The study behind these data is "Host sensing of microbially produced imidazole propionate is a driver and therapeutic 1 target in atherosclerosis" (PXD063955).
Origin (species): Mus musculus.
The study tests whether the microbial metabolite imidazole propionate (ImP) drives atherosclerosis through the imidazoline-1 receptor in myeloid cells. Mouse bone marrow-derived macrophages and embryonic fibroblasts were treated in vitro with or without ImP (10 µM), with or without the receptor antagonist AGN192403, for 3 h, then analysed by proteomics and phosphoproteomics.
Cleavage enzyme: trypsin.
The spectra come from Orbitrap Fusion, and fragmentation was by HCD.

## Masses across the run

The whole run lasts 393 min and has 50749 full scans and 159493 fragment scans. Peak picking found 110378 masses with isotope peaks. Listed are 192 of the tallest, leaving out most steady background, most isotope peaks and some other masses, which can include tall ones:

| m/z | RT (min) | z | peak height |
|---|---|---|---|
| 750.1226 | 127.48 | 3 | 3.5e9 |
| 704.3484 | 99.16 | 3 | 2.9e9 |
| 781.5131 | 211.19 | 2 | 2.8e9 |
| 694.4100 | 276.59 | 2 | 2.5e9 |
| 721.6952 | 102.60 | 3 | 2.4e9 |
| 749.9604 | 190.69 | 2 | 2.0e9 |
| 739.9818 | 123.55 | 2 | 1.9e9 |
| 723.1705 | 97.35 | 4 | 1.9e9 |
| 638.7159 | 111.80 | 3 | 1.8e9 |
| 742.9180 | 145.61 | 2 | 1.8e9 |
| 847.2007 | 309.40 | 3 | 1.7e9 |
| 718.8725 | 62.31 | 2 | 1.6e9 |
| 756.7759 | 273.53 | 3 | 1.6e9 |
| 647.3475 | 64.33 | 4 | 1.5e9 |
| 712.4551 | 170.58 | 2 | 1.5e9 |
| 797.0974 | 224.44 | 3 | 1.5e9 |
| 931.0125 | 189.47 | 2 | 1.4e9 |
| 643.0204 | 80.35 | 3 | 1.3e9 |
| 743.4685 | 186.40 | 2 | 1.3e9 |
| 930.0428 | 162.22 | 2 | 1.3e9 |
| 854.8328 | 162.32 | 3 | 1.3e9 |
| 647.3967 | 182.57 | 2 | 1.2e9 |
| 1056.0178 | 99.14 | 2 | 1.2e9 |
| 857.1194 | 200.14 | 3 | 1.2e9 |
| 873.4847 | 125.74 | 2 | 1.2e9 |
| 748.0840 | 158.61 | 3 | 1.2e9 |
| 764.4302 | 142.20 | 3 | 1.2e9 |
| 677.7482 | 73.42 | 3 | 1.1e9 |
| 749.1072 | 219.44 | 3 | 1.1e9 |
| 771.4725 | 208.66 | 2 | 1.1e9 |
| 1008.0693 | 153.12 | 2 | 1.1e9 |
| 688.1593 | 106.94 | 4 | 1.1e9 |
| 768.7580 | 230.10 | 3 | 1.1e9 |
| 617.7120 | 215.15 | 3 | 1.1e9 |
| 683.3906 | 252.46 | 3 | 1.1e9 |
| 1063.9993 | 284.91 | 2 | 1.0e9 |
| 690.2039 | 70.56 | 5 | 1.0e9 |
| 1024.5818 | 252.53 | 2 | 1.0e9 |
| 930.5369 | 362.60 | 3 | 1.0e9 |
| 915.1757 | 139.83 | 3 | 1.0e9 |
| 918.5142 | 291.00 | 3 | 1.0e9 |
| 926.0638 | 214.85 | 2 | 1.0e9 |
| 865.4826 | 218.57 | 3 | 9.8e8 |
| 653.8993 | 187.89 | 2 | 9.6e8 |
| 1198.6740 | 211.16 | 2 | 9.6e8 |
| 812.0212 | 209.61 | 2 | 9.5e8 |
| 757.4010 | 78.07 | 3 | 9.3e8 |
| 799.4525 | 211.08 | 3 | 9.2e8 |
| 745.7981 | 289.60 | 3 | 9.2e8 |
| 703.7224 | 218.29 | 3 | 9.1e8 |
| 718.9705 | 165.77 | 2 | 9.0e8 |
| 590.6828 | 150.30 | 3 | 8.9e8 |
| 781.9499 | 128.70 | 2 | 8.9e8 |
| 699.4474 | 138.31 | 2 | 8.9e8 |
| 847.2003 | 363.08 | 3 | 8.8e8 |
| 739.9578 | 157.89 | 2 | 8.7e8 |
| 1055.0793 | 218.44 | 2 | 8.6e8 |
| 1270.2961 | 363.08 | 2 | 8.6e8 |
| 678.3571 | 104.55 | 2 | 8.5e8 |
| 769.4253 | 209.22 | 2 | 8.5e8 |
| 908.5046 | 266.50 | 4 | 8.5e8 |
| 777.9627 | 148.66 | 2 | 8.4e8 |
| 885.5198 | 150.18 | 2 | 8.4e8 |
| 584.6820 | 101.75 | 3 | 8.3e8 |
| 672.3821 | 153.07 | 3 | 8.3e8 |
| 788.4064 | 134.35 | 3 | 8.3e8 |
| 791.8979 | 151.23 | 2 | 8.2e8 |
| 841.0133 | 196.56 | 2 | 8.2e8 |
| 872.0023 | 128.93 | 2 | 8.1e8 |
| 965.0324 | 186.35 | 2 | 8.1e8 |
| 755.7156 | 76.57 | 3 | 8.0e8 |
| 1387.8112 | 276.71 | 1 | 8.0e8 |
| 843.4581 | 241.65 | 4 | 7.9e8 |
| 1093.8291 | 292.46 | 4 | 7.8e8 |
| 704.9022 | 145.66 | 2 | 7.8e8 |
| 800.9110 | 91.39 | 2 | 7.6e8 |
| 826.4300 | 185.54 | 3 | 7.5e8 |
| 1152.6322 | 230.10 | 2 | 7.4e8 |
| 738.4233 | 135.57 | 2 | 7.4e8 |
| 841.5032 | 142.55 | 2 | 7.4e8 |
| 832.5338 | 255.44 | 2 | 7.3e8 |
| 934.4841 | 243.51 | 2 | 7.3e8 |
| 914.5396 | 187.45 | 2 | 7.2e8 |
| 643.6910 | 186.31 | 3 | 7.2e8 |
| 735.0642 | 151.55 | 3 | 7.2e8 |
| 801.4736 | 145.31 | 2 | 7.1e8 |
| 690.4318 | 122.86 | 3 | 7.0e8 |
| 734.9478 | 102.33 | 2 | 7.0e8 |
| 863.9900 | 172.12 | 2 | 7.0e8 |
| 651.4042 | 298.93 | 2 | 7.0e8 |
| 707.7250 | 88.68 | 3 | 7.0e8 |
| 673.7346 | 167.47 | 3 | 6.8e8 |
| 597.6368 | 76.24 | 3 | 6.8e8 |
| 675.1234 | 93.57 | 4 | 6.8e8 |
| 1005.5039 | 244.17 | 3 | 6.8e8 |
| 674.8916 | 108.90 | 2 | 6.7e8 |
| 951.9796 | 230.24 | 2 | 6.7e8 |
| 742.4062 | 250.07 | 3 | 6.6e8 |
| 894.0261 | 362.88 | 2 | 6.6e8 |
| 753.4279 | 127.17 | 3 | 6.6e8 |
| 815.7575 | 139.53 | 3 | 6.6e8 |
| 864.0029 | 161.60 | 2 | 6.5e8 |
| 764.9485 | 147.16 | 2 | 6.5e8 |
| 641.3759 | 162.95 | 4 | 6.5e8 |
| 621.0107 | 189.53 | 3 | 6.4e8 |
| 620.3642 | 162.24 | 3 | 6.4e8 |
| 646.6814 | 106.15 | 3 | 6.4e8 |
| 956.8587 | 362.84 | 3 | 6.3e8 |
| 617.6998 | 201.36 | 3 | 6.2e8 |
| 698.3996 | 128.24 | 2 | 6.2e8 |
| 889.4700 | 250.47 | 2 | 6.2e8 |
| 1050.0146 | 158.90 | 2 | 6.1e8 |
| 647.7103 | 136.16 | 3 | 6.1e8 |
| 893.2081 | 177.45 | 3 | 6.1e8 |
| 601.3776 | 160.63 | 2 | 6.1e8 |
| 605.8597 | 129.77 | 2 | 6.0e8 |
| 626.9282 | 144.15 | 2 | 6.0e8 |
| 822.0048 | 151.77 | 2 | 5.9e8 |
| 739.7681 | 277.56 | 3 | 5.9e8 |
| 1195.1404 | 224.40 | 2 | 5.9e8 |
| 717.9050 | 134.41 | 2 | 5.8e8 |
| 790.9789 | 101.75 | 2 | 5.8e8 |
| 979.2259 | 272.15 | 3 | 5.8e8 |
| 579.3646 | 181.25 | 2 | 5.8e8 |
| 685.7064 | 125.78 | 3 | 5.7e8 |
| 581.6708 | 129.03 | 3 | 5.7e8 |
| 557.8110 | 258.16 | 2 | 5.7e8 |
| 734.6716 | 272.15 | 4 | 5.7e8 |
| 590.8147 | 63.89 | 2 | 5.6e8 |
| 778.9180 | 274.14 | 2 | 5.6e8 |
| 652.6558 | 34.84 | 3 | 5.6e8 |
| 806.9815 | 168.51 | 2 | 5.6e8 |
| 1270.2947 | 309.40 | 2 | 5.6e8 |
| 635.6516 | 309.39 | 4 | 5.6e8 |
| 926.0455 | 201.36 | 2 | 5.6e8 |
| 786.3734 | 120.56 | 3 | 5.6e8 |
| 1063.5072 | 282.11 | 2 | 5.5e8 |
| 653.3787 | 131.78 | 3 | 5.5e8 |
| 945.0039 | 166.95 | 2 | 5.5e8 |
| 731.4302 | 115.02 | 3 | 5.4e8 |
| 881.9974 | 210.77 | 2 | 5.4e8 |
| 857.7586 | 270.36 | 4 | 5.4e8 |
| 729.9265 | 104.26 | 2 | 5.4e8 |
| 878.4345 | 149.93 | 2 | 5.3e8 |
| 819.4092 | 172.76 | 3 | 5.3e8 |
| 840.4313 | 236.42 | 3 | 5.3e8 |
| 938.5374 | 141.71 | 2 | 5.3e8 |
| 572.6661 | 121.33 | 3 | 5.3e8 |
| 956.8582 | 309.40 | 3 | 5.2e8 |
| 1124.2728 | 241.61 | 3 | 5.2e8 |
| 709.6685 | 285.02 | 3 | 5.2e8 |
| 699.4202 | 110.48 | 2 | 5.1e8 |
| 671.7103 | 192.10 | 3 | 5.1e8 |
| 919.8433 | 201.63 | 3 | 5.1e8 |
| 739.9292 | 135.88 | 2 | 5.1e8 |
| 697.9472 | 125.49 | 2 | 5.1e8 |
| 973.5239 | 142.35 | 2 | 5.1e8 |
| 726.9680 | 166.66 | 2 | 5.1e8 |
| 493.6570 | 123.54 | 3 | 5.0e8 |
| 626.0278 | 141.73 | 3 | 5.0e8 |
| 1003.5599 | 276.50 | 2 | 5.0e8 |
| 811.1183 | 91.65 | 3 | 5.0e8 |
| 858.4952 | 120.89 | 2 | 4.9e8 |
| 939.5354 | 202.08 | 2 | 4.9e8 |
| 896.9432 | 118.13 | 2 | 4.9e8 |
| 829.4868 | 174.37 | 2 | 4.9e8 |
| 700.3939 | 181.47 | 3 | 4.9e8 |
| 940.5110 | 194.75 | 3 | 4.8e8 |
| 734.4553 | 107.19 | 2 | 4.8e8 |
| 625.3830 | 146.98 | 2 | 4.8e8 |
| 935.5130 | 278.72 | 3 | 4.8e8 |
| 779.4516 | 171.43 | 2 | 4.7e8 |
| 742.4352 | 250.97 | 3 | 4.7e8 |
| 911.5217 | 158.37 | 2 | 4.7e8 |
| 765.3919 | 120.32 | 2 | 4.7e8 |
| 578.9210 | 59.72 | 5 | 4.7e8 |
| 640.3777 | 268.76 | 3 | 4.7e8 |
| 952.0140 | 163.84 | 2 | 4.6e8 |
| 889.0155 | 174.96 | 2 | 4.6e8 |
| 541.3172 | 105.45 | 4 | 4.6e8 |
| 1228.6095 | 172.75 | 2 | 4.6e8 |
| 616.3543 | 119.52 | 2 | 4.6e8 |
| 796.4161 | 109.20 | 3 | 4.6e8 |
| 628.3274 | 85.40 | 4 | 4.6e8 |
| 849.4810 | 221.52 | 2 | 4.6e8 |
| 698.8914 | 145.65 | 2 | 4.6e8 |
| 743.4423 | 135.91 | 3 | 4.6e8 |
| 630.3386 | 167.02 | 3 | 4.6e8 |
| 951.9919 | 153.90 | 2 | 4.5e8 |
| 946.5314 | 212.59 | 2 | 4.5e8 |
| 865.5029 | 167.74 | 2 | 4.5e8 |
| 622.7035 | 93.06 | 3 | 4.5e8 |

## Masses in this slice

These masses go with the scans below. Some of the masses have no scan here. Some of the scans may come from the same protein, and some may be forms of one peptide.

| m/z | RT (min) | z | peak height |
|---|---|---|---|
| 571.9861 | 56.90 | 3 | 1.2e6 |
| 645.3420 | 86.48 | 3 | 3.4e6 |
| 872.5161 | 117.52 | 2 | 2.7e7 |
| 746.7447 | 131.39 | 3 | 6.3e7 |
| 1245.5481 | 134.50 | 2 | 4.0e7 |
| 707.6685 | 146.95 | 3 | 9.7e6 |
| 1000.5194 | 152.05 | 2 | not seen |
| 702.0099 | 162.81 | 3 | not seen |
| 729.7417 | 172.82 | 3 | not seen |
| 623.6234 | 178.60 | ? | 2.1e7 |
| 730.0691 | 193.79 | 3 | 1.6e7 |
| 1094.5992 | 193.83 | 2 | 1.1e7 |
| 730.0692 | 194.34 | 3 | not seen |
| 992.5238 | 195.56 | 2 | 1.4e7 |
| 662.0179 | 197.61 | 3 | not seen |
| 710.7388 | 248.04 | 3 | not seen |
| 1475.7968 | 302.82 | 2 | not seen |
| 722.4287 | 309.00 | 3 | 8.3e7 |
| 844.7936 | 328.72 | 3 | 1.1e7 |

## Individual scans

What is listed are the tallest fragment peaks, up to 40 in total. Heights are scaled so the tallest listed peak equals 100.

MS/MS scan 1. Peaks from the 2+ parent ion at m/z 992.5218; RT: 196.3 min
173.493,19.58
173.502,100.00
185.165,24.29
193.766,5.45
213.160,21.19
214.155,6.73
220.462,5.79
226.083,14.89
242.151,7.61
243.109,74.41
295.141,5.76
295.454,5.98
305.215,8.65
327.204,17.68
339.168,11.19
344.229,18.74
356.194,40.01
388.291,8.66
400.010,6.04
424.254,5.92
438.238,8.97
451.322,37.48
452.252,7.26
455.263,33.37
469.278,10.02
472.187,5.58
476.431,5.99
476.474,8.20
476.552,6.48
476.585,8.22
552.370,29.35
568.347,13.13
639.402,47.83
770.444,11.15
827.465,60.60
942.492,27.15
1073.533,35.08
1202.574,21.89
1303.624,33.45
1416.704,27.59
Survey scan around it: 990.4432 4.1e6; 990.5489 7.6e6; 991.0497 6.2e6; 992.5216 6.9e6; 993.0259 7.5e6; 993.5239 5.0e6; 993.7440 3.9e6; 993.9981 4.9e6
Likeliest peptide: VINQILTEMDGMSTK[+304.2071]
Estimated confidence: confident, 99%
Lower-ranked matches: none close
Protein: Transitional endoplasmic reticulum ATPase (Vcp, Q01853)
Identified fragments: a(2) (185.17), b(2) (213.16), int QI-CO (214.16), int QI (242.15), int NQ (243.11), cleaved tag (305.22), b(3) (327.20), int INQ (356.19), b(4)-NH3 (438.24), y(1) (451.32), b(4) (455.26), int INQI (469.28), y(2) (552.37), b(5) (568.35), y(3) (639.40), y(4) (770.44), y(5) (827.47), y(6) (942.49), y(7) (1073.53), y(8) (1202.57), y(9) (1303.62), y(10) (1416.70)

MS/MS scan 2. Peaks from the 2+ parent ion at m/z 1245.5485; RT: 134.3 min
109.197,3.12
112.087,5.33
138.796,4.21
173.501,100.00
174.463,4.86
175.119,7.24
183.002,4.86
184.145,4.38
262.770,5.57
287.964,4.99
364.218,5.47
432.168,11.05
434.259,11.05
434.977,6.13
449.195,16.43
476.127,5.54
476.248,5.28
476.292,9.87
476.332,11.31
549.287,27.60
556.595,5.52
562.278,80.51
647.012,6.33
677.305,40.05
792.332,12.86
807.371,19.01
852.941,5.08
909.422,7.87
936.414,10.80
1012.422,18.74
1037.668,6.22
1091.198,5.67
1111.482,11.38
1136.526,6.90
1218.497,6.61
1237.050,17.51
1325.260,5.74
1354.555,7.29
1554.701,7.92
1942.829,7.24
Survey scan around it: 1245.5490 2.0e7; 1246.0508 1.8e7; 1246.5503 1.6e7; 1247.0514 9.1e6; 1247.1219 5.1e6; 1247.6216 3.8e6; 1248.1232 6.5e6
Likeliest peptide: [+304.2071]-EDEEESLNEVGYDDIGGC[+57.0215]R
Estimated confidence: confident, 99%
Lower-ranked matches: none close
Protein: Transitional endoplasmic reticulum ATPase (Vcp, Q01853)
Identified fragments: imm R-NH3 (112.09), y(1) (175.12), y(4)-NH3 (432.17), b(1) (434.26), y(4) (449.20), b(2) (549.29), y(5) (562.28), y(6) (677.31), y(7) (792.33), b(4) (807.37), b(5) (936.41), y(9) (1012.42), y(10) (1111.48), b(7) (1136.53), precursor-NH3 2+ (1237.05), y(14) (1554.70)

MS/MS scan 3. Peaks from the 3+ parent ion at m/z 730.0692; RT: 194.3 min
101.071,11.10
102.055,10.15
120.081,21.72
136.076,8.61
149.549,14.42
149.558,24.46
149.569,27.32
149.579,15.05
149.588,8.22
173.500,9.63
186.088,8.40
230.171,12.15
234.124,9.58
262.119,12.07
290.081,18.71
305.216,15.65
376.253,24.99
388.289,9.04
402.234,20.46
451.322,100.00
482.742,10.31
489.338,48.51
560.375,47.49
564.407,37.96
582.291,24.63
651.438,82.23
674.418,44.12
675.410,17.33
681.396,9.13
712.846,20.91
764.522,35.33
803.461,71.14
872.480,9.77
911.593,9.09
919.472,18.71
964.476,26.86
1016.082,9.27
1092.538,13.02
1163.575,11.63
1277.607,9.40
Likeliest peptide: [+304.2071]-AIANEC[+57.0215]Q[+0.9840]ANFISIK[+304.2071]
Estimated confidence: fairly confident, 95%
Lower-ranked matches: none close
Protein: Transitional endoplasmic reticulum ATPase (Vcp, Q01853)
Identified fragments: imm E (102.06), imm F (120.08), int AN (186.09), int NF-CO (234.12), int NF (262.12), int EC[+57.0215] (290.08), cleaved tag (305.22), b(1) (376.25), y(1) (451.32), b(2) (489.34), b(3) (560.38), y(2) (564.41), y(3) (651.44), b(4) (674.42), y(4) (764.52), b(5) (803.46), y(5) (911.59), b(7) (1092.54), b(8) (1163.58), b(9) (1277.61)

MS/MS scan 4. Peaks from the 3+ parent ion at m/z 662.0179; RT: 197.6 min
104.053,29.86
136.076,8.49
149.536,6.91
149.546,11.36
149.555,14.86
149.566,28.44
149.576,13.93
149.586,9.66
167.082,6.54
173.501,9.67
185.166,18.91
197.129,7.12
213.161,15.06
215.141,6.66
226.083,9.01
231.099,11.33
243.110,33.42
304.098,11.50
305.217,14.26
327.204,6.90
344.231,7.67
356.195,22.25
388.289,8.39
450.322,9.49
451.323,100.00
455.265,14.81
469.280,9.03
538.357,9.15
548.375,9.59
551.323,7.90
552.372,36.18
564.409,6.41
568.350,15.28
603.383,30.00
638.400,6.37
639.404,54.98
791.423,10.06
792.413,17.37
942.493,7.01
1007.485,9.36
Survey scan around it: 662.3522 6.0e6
Same neutral mass as scan 1, in a different charge state. Recurring here: scan 1's b(2), b(3), b(4), b(5), y(1), y(2), y(3) and y(6).
Likeliest peptide: VINQILTEMDGMSTK[+304.2071]
Estimated confidence: confident, 99%
Lower-ranked matches: none close
Protein: Transitional endoplasmic reticulum ATPase (Vcp, Q01853)
Identified fragments: imm M (104.05), a(2) (185.17), int LT-H2O (197.13), b(2) (213.16), int LT (215.14), int TE (231.10), int NQ (243.11), int MDG (304.10), cleaved tag (305.22), b(3) (327.20), int INQ (356.20), y(1) (451.32), b(4) (455.27), int INQI (469.28), b(5)-NH3 (551.32), y(2) (552.37), b(5) (568.35), y(3) (639.40), y(6) (942.49)

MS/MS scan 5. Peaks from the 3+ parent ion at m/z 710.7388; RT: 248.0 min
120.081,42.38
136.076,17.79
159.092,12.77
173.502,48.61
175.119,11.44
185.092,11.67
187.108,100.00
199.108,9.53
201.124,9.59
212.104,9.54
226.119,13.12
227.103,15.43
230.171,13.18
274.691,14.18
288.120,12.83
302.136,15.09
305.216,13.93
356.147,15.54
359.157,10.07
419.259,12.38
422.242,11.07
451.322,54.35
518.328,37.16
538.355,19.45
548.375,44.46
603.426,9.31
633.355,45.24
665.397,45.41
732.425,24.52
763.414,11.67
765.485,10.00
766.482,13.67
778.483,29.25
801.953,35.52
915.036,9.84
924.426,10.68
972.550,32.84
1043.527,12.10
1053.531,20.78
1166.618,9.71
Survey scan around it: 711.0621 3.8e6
Likeliest peptide: [+304.2071]-NVFIIGATNRPDIIDPA
Estimated confidence: leaning, 80%
Lower-ranked matches: none close
Protein: Transitional endoplasmic reticulum ATPase (Vcp, Q01853), if the peptide is right
Identified fragments: imm F (120.08), y(2) (187.11), y(3) (302.14), cleaved tag (305.22), b(1) (419.26), b(2) (518.33), b(3) (665.40), b(4) (778.48), b(12) 2+ (801.95), b(14) 2+ (915.04), b(15) 2+ (972.55)

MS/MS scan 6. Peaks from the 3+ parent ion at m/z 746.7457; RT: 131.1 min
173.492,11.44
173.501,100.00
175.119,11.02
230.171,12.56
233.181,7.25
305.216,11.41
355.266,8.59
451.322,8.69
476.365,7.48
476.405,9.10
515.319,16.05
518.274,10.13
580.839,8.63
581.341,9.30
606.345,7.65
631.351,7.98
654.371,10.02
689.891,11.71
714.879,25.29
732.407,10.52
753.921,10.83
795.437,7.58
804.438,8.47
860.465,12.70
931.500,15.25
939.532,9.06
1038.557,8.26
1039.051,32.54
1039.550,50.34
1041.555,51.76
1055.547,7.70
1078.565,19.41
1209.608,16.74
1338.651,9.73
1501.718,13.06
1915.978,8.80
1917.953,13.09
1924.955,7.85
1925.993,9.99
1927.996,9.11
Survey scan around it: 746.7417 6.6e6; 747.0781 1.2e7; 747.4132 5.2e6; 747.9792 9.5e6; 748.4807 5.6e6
Likeliest peptide: [+304.2071]-K[+304.2071]YEMFAQTLQQSR
Estimated confidence: confident, 99%
Lower-ranked matches: none close
Protein: Transitional endoplasmic reticulum ATPase (Vcp, Q01853)
Identified fragments: y(1) (175.12), cleaved tag (305.22), b(3) 2+ (515.32), y(4) (518.27), b(4) 2+ (580.84), b(4) 2+ M+1 (581.34), y(5) (631.35), b(5) 2+ (654.37), b(6) 2+ (689.89), y(6) (732.41), b(7) 2+ (753.92), b(8)-H2O 2+ (795.44), b(8) 2+ (804.44), y(7) (860.47), y(8) (931.50), y(9) (1078.57), y(10) (1209.61), y(11) (1338.65), y(12) (1501.72)

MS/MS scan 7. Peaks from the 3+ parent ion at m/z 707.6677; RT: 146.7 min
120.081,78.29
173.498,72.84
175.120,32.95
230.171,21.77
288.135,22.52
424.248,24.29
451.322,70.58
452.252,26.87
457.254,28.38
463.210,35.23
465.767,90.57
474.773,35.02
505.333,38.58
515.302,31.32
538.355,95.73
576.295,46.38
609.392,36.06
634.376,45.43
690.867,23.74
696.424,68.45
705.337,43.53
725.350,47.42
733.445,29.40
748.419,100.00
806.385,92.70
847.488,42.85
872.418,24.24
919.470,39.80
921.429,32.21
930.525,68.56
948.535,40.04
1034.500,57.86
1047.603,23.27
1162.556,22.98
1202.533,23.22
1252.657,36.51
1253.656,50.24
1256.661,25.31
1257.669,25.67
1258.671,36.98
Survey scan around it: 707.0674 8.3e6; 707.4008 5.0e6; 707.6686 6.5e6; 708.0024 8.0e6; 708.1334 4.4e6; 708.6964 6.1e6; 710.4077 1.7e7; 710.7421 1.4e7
Likeliest peptide: [+304.2071]-M[+15.9949]TN[+0.9840]GFSGADLTEIC[+57.0215]QR
Estimated confidence: fairly confident, 95%
Lower-ranked matches: none close
Protein: Transitional endoplasmic reticulum ATPase (Vcp, Q01853)
Identified fragments: imm F (120.08), y(1) (175.12), b(1) (452.25), y(3) (463.21), y(4) (576.30), y(5) (705.34), b(4) (725.35), y(6) (806.39), b(5) (872.42), y(7) (919.47), y(8) (1034.50), y(10) (1162.56), b(9) (1202.53)

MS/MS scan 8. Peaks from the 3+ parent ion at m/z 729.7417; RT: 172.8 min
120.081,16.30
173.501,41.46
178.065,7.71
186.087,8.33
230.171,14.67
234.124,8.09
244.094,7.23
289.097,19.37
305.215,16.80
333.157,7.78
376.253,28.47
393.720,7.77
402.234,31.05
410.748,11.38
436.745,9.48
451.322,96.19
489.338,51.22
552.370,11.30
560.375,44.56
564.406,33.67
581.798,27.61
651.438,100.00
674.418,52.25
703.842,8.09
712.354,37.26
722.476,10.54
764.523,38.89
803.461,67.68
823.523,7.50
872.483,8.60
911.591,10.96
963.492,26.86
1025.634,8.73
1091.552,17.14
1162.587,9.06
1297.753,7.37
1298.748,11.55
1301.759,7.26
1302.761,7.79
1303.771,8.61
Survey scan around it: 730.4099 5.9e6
Compared with scan 3, this peptide measures about 0.98 Da lighter. The peaks in common include scan 3's b(3), b(4), b(5), y(1), y(2), y(3), y(4) and y(5). Moved by the same mass: that scan's b(7) to 1091.55, b(8) to 1162.59.
Likeliest peptide: [+304.2071]-AIANEC[+57.0215]QANFISIK[+304.2071]
Estimated confidence: confident, 99%
Lower-ranked matches: none close
Protein: Transitional endoplasmic reticulum ATPase (Vcp, Q01853)
Identified fragments: imm F (120.08), int AN (186.09), int NE (244.09), int C[+57.0215]Q (289.10), cleaved tag (305.22), int ANF (333.16), b(1) (376.25), y(1) (451.32), b(2) (489.34), b(3) (560.38), y(2) (564.41), y(3) (651.44), b(4) (674.42), y(4) (764.52), b(5) (803.46), y(5) (911.59), b(6) (963.49), y(6) (1025.63), b(7) (1091.55), b(8) (1162.59)

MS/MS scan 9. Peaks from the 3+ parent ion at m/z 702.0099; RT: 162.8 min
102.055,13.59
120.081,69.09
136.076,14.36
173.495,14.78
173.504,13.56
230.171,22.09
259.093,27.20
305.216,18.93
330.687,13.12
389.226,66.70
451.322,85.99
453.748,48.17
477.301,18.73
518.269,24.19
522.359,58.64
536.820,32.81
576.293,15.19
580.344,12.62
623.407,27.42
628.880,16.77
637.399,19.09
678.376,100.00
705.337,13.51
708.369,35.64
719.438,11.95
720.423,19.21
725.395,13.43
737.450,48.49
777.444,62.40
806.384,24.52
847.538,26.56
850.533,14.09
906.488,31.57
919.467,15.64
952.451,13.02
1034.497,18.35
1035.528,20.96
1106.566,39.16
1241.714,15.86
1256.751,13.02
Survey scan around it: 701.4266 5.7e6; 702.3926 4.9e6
Compared with scan 7, this peptide measures about 16.97 Da lighter. Recurring here: that scan's y(4), y(5), y(6), y(7) and y(8). Moved by the same mass: scan 7's b(4) to 708.37.
Likeliest peptide: [+304.2071]-MTNGFSGADLTEIC[+57.0215]QR
Estimated confidence: fairly confident, 90%
Lower-ranked matches: none close
Protein: Transitional endoplasmic reticulum ATPase (Vcp, Q01853)
Identified fragments: imm E (102.06), imm F (120.08), cleaved tag (305.22), y(4) (576.29), y(5) (705.34), b(4) (708.37), y(6) (806.38), y(7) (919.47), y(8) (1034.50)
Probable second peptide in the scan: [+304.2071]-TASNVEEAFINTAK[+304.2071]/3 at m/z 701.72, with y(1) (451.32), b(2) (477.30), y(2) (522.36), y(3) (623.41), b(4) (678.38), y(4) (737.45), b(5) (777.44), y(5) (850.53), b(6) (906.49), b(7) (1035.53), b(8) (1106.57)

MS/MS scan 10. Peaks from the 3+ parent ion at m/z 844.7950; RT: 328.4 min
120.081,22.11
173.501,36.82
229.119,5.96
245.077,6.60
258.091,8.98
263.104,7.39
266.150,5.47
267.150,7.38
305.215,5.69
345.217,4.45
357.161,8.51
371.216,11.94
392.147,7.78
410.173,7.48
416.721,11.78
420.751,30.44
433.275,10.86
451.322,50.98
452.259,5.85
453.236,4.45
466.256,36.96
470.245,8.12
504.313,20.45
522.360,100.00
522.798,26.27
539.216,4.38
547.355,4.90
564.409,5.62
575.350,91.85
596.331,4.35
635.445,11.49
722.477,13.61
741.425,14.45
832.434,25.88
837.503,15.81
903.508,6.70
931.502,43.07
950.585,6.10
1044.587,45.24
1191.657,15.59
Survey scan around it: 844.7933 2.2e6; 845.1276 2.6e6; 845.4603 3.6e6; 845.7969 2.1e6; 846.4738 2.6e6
Likeliest peptide: [+304.2071]-QAAPC[+57.0215]VLFFDELDSIAK[+304.2071]
Estimated confidence: confident, 99%
Lower-ranked matches: none close
Protein: Transitional endoplasmic reticulum ATPase (Vcp, Q01853)
Identified fragments: imm F (120.08), int LD (229.12), int DE (245.08), int PC[+57.0215] (258.09), int FD (263.10), cleaved tag (305.22), int PC[+57.0215]V (357.16), int FDE (392.15), int FFD (410.17), b(1) (433.28), y(1) (451.32), int PC[+57.0215]VL (470.25), b(2) (504.31), y(2) (522.36), int FFDE (539.22), a(3) (547.36), b(3) (575.35), y(3) (635.45), y(4) (722.48), b(5) (832.43), y(5) (837.50), a(6) (903.51), b(6) (931.50), y(6) (950.59), b(7) (1044.59), b(8) (1191.66)

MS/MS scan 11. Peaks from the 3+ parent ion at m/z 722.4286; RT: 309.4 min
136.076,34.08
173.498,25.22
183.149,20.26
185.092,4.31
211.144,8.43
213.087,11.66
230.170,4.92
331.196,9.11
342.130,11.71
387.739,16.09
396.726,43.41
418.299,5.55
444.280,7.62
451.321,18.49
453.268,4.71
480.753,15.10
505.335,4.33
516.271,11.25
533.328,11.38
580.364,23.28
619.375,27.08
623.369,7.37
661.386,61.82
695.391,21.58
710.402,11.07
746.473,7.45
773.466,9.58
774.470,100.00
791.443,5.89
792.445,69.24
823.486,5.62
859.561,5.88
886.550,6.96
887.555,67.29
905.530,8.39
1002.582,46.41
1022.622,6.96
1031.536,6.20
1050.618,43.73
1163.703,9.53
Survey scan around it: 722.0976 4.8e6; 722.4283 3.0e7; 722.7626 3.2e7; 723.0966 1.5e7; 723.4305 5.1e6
Likeliest peptide: [+304.2071]-LDQLIYIPLPDEK[+304.2071]
Estimated confidence: confident, 99%
Lower-ranked matches: none close
Protein: Transitional endoplasmic reticulum ATPase (Vcp, Q01853)
Identified fragments: imm Y (136.08), int IP-CO (183.15), int PD-CO (185.09), int IP (211.14), int PD (213.09), int PDE (342.13), y(4) 2+ (396.73), b(1) (418.30), y(1) (451.32), y(5) 2+ (453.27), a(2) (505.34), b(2) (533.33), y(2) (580.36), b(3) (661.39), y(3) (695.39), a(4) (746.47), b(4) (774.47), y(4) (792.45), a(5) (859.56), b(5) (887.56), y(5) (905.53), y(6) (1002.58), a(6) (1022.62), b(6) (1050.62), b(7) (1163.70)

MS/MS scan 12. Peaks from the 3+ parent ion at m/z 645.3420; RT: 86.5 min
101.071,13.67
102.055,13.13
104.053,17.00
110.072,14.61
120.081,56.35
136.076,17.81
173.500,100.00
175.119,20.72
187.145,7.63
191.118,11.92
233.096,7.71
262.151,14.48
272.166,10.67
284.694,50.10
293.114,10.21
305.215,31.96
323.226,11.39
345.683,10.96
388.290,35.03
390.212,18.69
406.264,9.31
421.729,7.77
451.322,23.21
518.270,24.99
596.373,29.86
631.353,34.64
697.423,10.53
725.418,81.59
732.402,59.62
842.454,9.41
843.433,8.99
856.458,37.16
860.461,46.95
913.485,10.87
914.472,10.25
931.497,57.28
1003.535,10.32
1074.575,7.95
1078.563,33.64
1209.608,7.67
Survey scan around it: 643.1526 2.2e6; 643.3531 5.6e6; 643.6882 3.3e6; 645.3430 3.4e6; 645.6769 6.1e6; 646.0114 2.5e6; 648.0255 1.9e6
Compared with scan 6, the neutral mass is about 304.21 Da lighter. Shared peaks include that scan's y(1), y(4), y(5), y(6), y(7), y(8), y(9) and y(10).
Likeliest peptide: K[+304.2071]YEMFAQTLQQSR
Estimated confidence: fairly confident, 90%
Lower-ranked matches: [+304.2071]-KYEMFAQTLQQSR - doubtful, 5%
The site of the modification is ambiguous.
Protein: Transitional endoplasmic reticulum ATPase (Vcp, Q01853)
Identified fragments for the leading candidate: imm Q (101.07), imm E (102.06), imm M (104.05), imm F (120.08), imm Y (136.08), y(1) (175.12), y(2) (262.15), int YE (293.11), cleaved tag (305.22), y(3) (390.21), y(7)-H2O 2+ (421.73), y(4) (518.27), b(2) (596.37), y(5) (631.35), a(3) (697.42), b(3) (725.42), y(6) (732.40), y(7)-H2O (842.45), y(7)-NH3 (843.43), b(4) (856.46), y(7) (860.46), y(8)-H2O (913.49), y(8)-NH3 (914.47), y(8) (931.50), b(5) (1003.54), y(9) (1078.56), y(10) (1209.61)

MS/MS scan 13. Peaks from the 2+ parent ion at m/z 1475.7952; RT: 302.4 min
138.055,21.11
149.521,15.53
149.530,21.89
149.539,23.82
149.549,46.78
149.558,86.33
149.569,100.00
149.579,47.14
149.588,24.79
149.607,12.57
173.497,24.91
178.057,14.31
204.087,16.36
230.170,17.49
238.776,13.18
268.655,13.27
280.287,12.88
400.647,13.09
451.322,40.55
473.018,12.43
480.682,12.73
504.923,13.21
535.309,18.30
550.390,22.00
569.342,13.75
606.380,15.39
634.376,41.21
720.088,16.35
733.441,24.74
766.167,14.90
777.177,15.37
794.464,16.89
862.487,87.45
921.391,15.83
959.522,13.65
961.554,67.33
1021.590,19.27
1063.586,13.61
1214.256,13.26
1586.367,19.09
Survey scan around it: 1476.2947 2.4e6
Likeliest peptide: [+304.2071]-ETVVEVPQVTWEDIGGLEDVK[+304.2071]
Estimated confidence: fairly confident, 90%
Lower-ranked matches: none close
Protein: Transitional endoplasmic reticulum ATPase (Vcp, Q01853)
Identified fragments: y(1) (451.32), b(2) (535.31), y(2) (550.39), a(3) (606.38), b(3) (634.38), b(4) (733.44), y(4) (794.46), b(5) (862.49), b(6) (961.55), y(7) (1021.59)

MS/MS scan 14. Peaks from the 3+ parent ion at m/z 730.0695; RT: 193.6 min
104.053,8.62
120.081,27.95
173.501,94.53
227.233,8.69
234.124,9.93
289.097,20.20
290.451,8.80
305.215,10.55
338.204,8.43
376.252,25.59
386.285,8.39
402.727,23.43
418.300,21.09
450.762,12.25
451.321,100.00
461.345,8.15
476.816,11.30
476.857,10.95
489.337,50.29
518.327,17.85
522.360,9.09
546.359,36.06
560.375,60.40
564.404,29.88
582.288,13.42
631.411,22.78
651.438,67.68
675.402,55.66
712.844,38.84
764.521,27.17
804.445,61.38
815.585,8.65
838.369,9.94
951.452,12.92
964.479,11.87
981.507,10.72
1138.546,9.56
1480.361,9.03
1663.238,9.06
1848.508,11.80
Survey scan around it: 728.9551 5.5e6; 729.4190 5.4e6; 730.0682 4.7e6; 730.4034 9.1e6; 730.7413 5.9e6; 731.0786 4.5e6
The same precursor as scan 3. A modification may sit on another residue here, which would move the fragments between the two sites. Shared peaks include that scan's b(1), b(2), b(3), y(1), y(2), y(3) and y(4).
Likeliest peptide: [+304.2071]-AIAN[+0.9840]EC[+57.0215]QANFISIK[+304.2071]
Estimated confidence: confident, 99%
Lower-ranked matches: none close
Protein: Transitional endoplasmic reticulum ATPase (Vcp, Q01853)
Identified fragments: imm F (120.08), int C[+57.0215]Q (289.10), cleaved tag (305.22), b(1) (376.25), y(1) (451.32), a(2) (461.35), b(2) (489.34), b(3) (560.38), y(2) (564.40), y(3) (651.44), b(4) (675.40), y(4) (764.52), b(5) (804.45), b(6) (964.48)

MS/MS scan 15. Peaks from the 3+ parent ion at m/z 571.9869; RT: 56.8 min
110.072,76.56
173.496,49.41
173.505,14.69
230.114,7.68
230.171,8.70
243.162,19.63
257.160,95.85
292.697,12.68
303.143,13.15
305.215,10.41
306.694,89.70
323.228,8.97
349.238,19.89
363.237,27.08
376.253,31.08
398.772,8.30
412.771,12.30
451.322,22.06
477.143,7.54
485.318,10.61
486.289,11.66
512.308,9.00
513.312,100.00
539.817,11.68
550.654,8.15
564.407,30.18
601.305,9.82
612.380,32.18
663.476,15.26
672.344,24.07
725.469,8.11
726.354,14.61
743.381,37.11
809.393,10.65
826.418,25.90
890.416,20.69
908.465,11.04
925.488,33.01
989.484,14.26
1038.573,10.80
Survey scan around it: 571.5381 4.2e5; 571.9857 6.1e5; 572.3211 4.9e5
Likeliest peptide: [+304.2071]-AHVIVM[+15.9949]AATNRPN
Estimated confidence: confident, 99%
Lower-ranked matches: none close
Protein: Transitional endoplasmic reticulum ATPase (Vcp, Q01853)
Identified fragments: imm H (110.07), y(2) (230.11), b(2) 2+ (257.16), cleaved tag (305.22), b(3) 2+ (306.69), b(4) 2+ (363.24), b(1) (376.25), b(5) 2+ (412.77), a(2) (485.32), b(6) 2+ (486.29), b(2) (513.31), precursor-CH4SO 3+ (550.65), y(5) (601.31), b(3) (612.38), y(6) (672.34), b(4) (725.47), y(7)-NH3 (726.35), y(7) (743.38), y(8)-CH4SO (826.42), y(8) (890.42), y(9)-CH4SO (925.49), y(9) (989.48), y(10)-CH4SO (1038.57)

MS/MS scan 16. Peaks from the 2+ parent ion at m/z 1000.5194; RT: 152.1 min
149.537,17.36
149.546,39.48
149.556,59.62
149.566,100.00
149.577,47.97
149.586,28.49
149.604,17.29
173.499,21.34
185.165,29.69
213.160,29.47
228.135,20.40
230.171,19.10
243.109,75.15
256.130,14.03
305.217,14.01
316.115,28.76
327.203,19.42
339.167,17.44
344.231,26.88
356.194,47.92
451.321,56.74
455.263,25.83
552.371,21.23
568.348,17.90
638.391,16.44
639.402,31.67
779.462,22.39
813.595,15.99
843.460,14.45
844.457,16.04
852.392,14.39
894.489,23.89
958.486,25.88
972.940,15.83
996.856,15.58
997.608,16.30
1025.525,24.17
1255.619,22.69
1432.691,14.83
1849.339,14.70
Relative to scan 4, the neutral mass is about 15.99 Da heavier. The peaks in common include that scan's b(2), b(3), b(4), b(5), y(1), y(2) and y(3). Shifted by that mass: scan 4's y(6) to 958.49.
Likeliest peptide: VINQILTEMDGM[+15.9949]STK[+304.2071]
Estimated confidence: confident, 99%
Lower-ranked matches: none close
Protein: Transitional endoplasmic reticulum ATPase (Vcp, Q01853)
Identified fragments: a(2) (185.17), b(2) (213.16), cleaved tag (305.22), b(3) (327.20), int INQ (356.19), y(1) (451.32), b(4) (455.26), y(2) (552.37), b(5) (568.35), y(3) (639.40), y(5)-CH4SO (779.46), y(5) (843.46), b(8)-NH3 (894.49), y(6) (958.49), y(7)-CH4SO (1025.53), y(9)-CH4SO (1255.62), y(10) (1432.69)

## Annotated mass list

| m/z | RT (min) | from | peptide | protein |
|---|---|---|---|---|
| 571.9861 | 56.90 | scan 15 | [+304.2071]-AHVIVM[+15.9949]AATNRPN | Vcp |
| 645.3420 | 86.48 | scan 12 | K[+304.2071]YEMFAQTLQQSR (site uncertain) | Vcp |
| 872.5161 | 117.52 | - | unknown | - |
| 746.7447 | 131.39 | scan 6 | [+304.2071]-K[+304.2071]YEMFAQTLQQSR | Vcp |
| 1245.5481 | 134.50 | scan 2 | [+304.2071]-EDEEESLNEVGYDDIGGC[+57.0215]R | Vcp |
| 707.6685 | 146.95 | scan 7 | [+304.2071]-M[+15.9949]TN[+0.9840]GFSGADLTEIC[+57.0215]QR | Vcp |
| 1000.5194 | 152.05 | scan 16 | VINQILTEMDGM[+15.9949]STK[+304.2071] | Vcp |
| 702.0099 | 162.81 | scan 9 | [+304.2071]-MTNGFSGADLTEIC[+57.0215]QR | Vcp |
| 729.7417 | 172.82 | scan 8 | [+304.2071]-AIANEC[+57.0215]QANFISIK[+304.2071] | Vcp |
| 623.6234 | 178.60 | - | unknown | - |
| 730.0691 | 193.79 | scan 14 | [+304.2071]-AIAN[+0.9840]EC[+57.0215]QANFISIK[+304.2071] | Vcp |
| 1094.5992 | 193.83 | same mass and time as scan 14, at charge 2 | [+304.2071]-AIAN[+0.9840]EC[+57.0215]QANFISIK[+304.2071] | Vcp |
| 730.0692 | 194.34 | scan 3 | [+304.2071]-AIANEC[+57.0215]Q[+0.9840]ANFISIK[+304.2071] | Vcp |
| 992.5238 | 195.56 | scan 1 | VINQILTEMDGMSTK[+304.2071] | Vcp |
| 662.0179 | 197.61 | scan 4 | VINQILTEMDGMSTK[+304.2071] | Vcp |
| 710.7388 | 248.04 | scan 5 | [+304.2071]-NVFIIGATNRPDIIDPA (uncertain) | Vcp, if the peptide is right |
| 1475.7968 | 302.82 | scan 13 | [+304.2071]-ETVVEVPQVTWEDIGGLEDVK[+304.2071] | Vcp |
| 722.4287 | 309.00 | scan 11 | [+304.2071]-LDQLIYIPLPDEK[+304.2071] | Vcp |
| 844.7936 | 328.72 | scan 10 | [+304.2071]-QAAPC[+57.0215]VLFFDELDSIAK[+304.2071] | Vcp |

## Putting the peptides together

- Scans 1, 2, 3, 4, 6, 7, 8, 9, 10, 11, 12, 13, 14, 15 and 16: 9 peptides of Transitional endoplasmic reticulum ATPase (Vcp, Q01853). These scans cover residues 192-210, 339-351, 466-486, 530-543, 568-584, 600-614, 639-651, 678-693 and 754-766 of its 806 residues. Scan 5 may belong here too.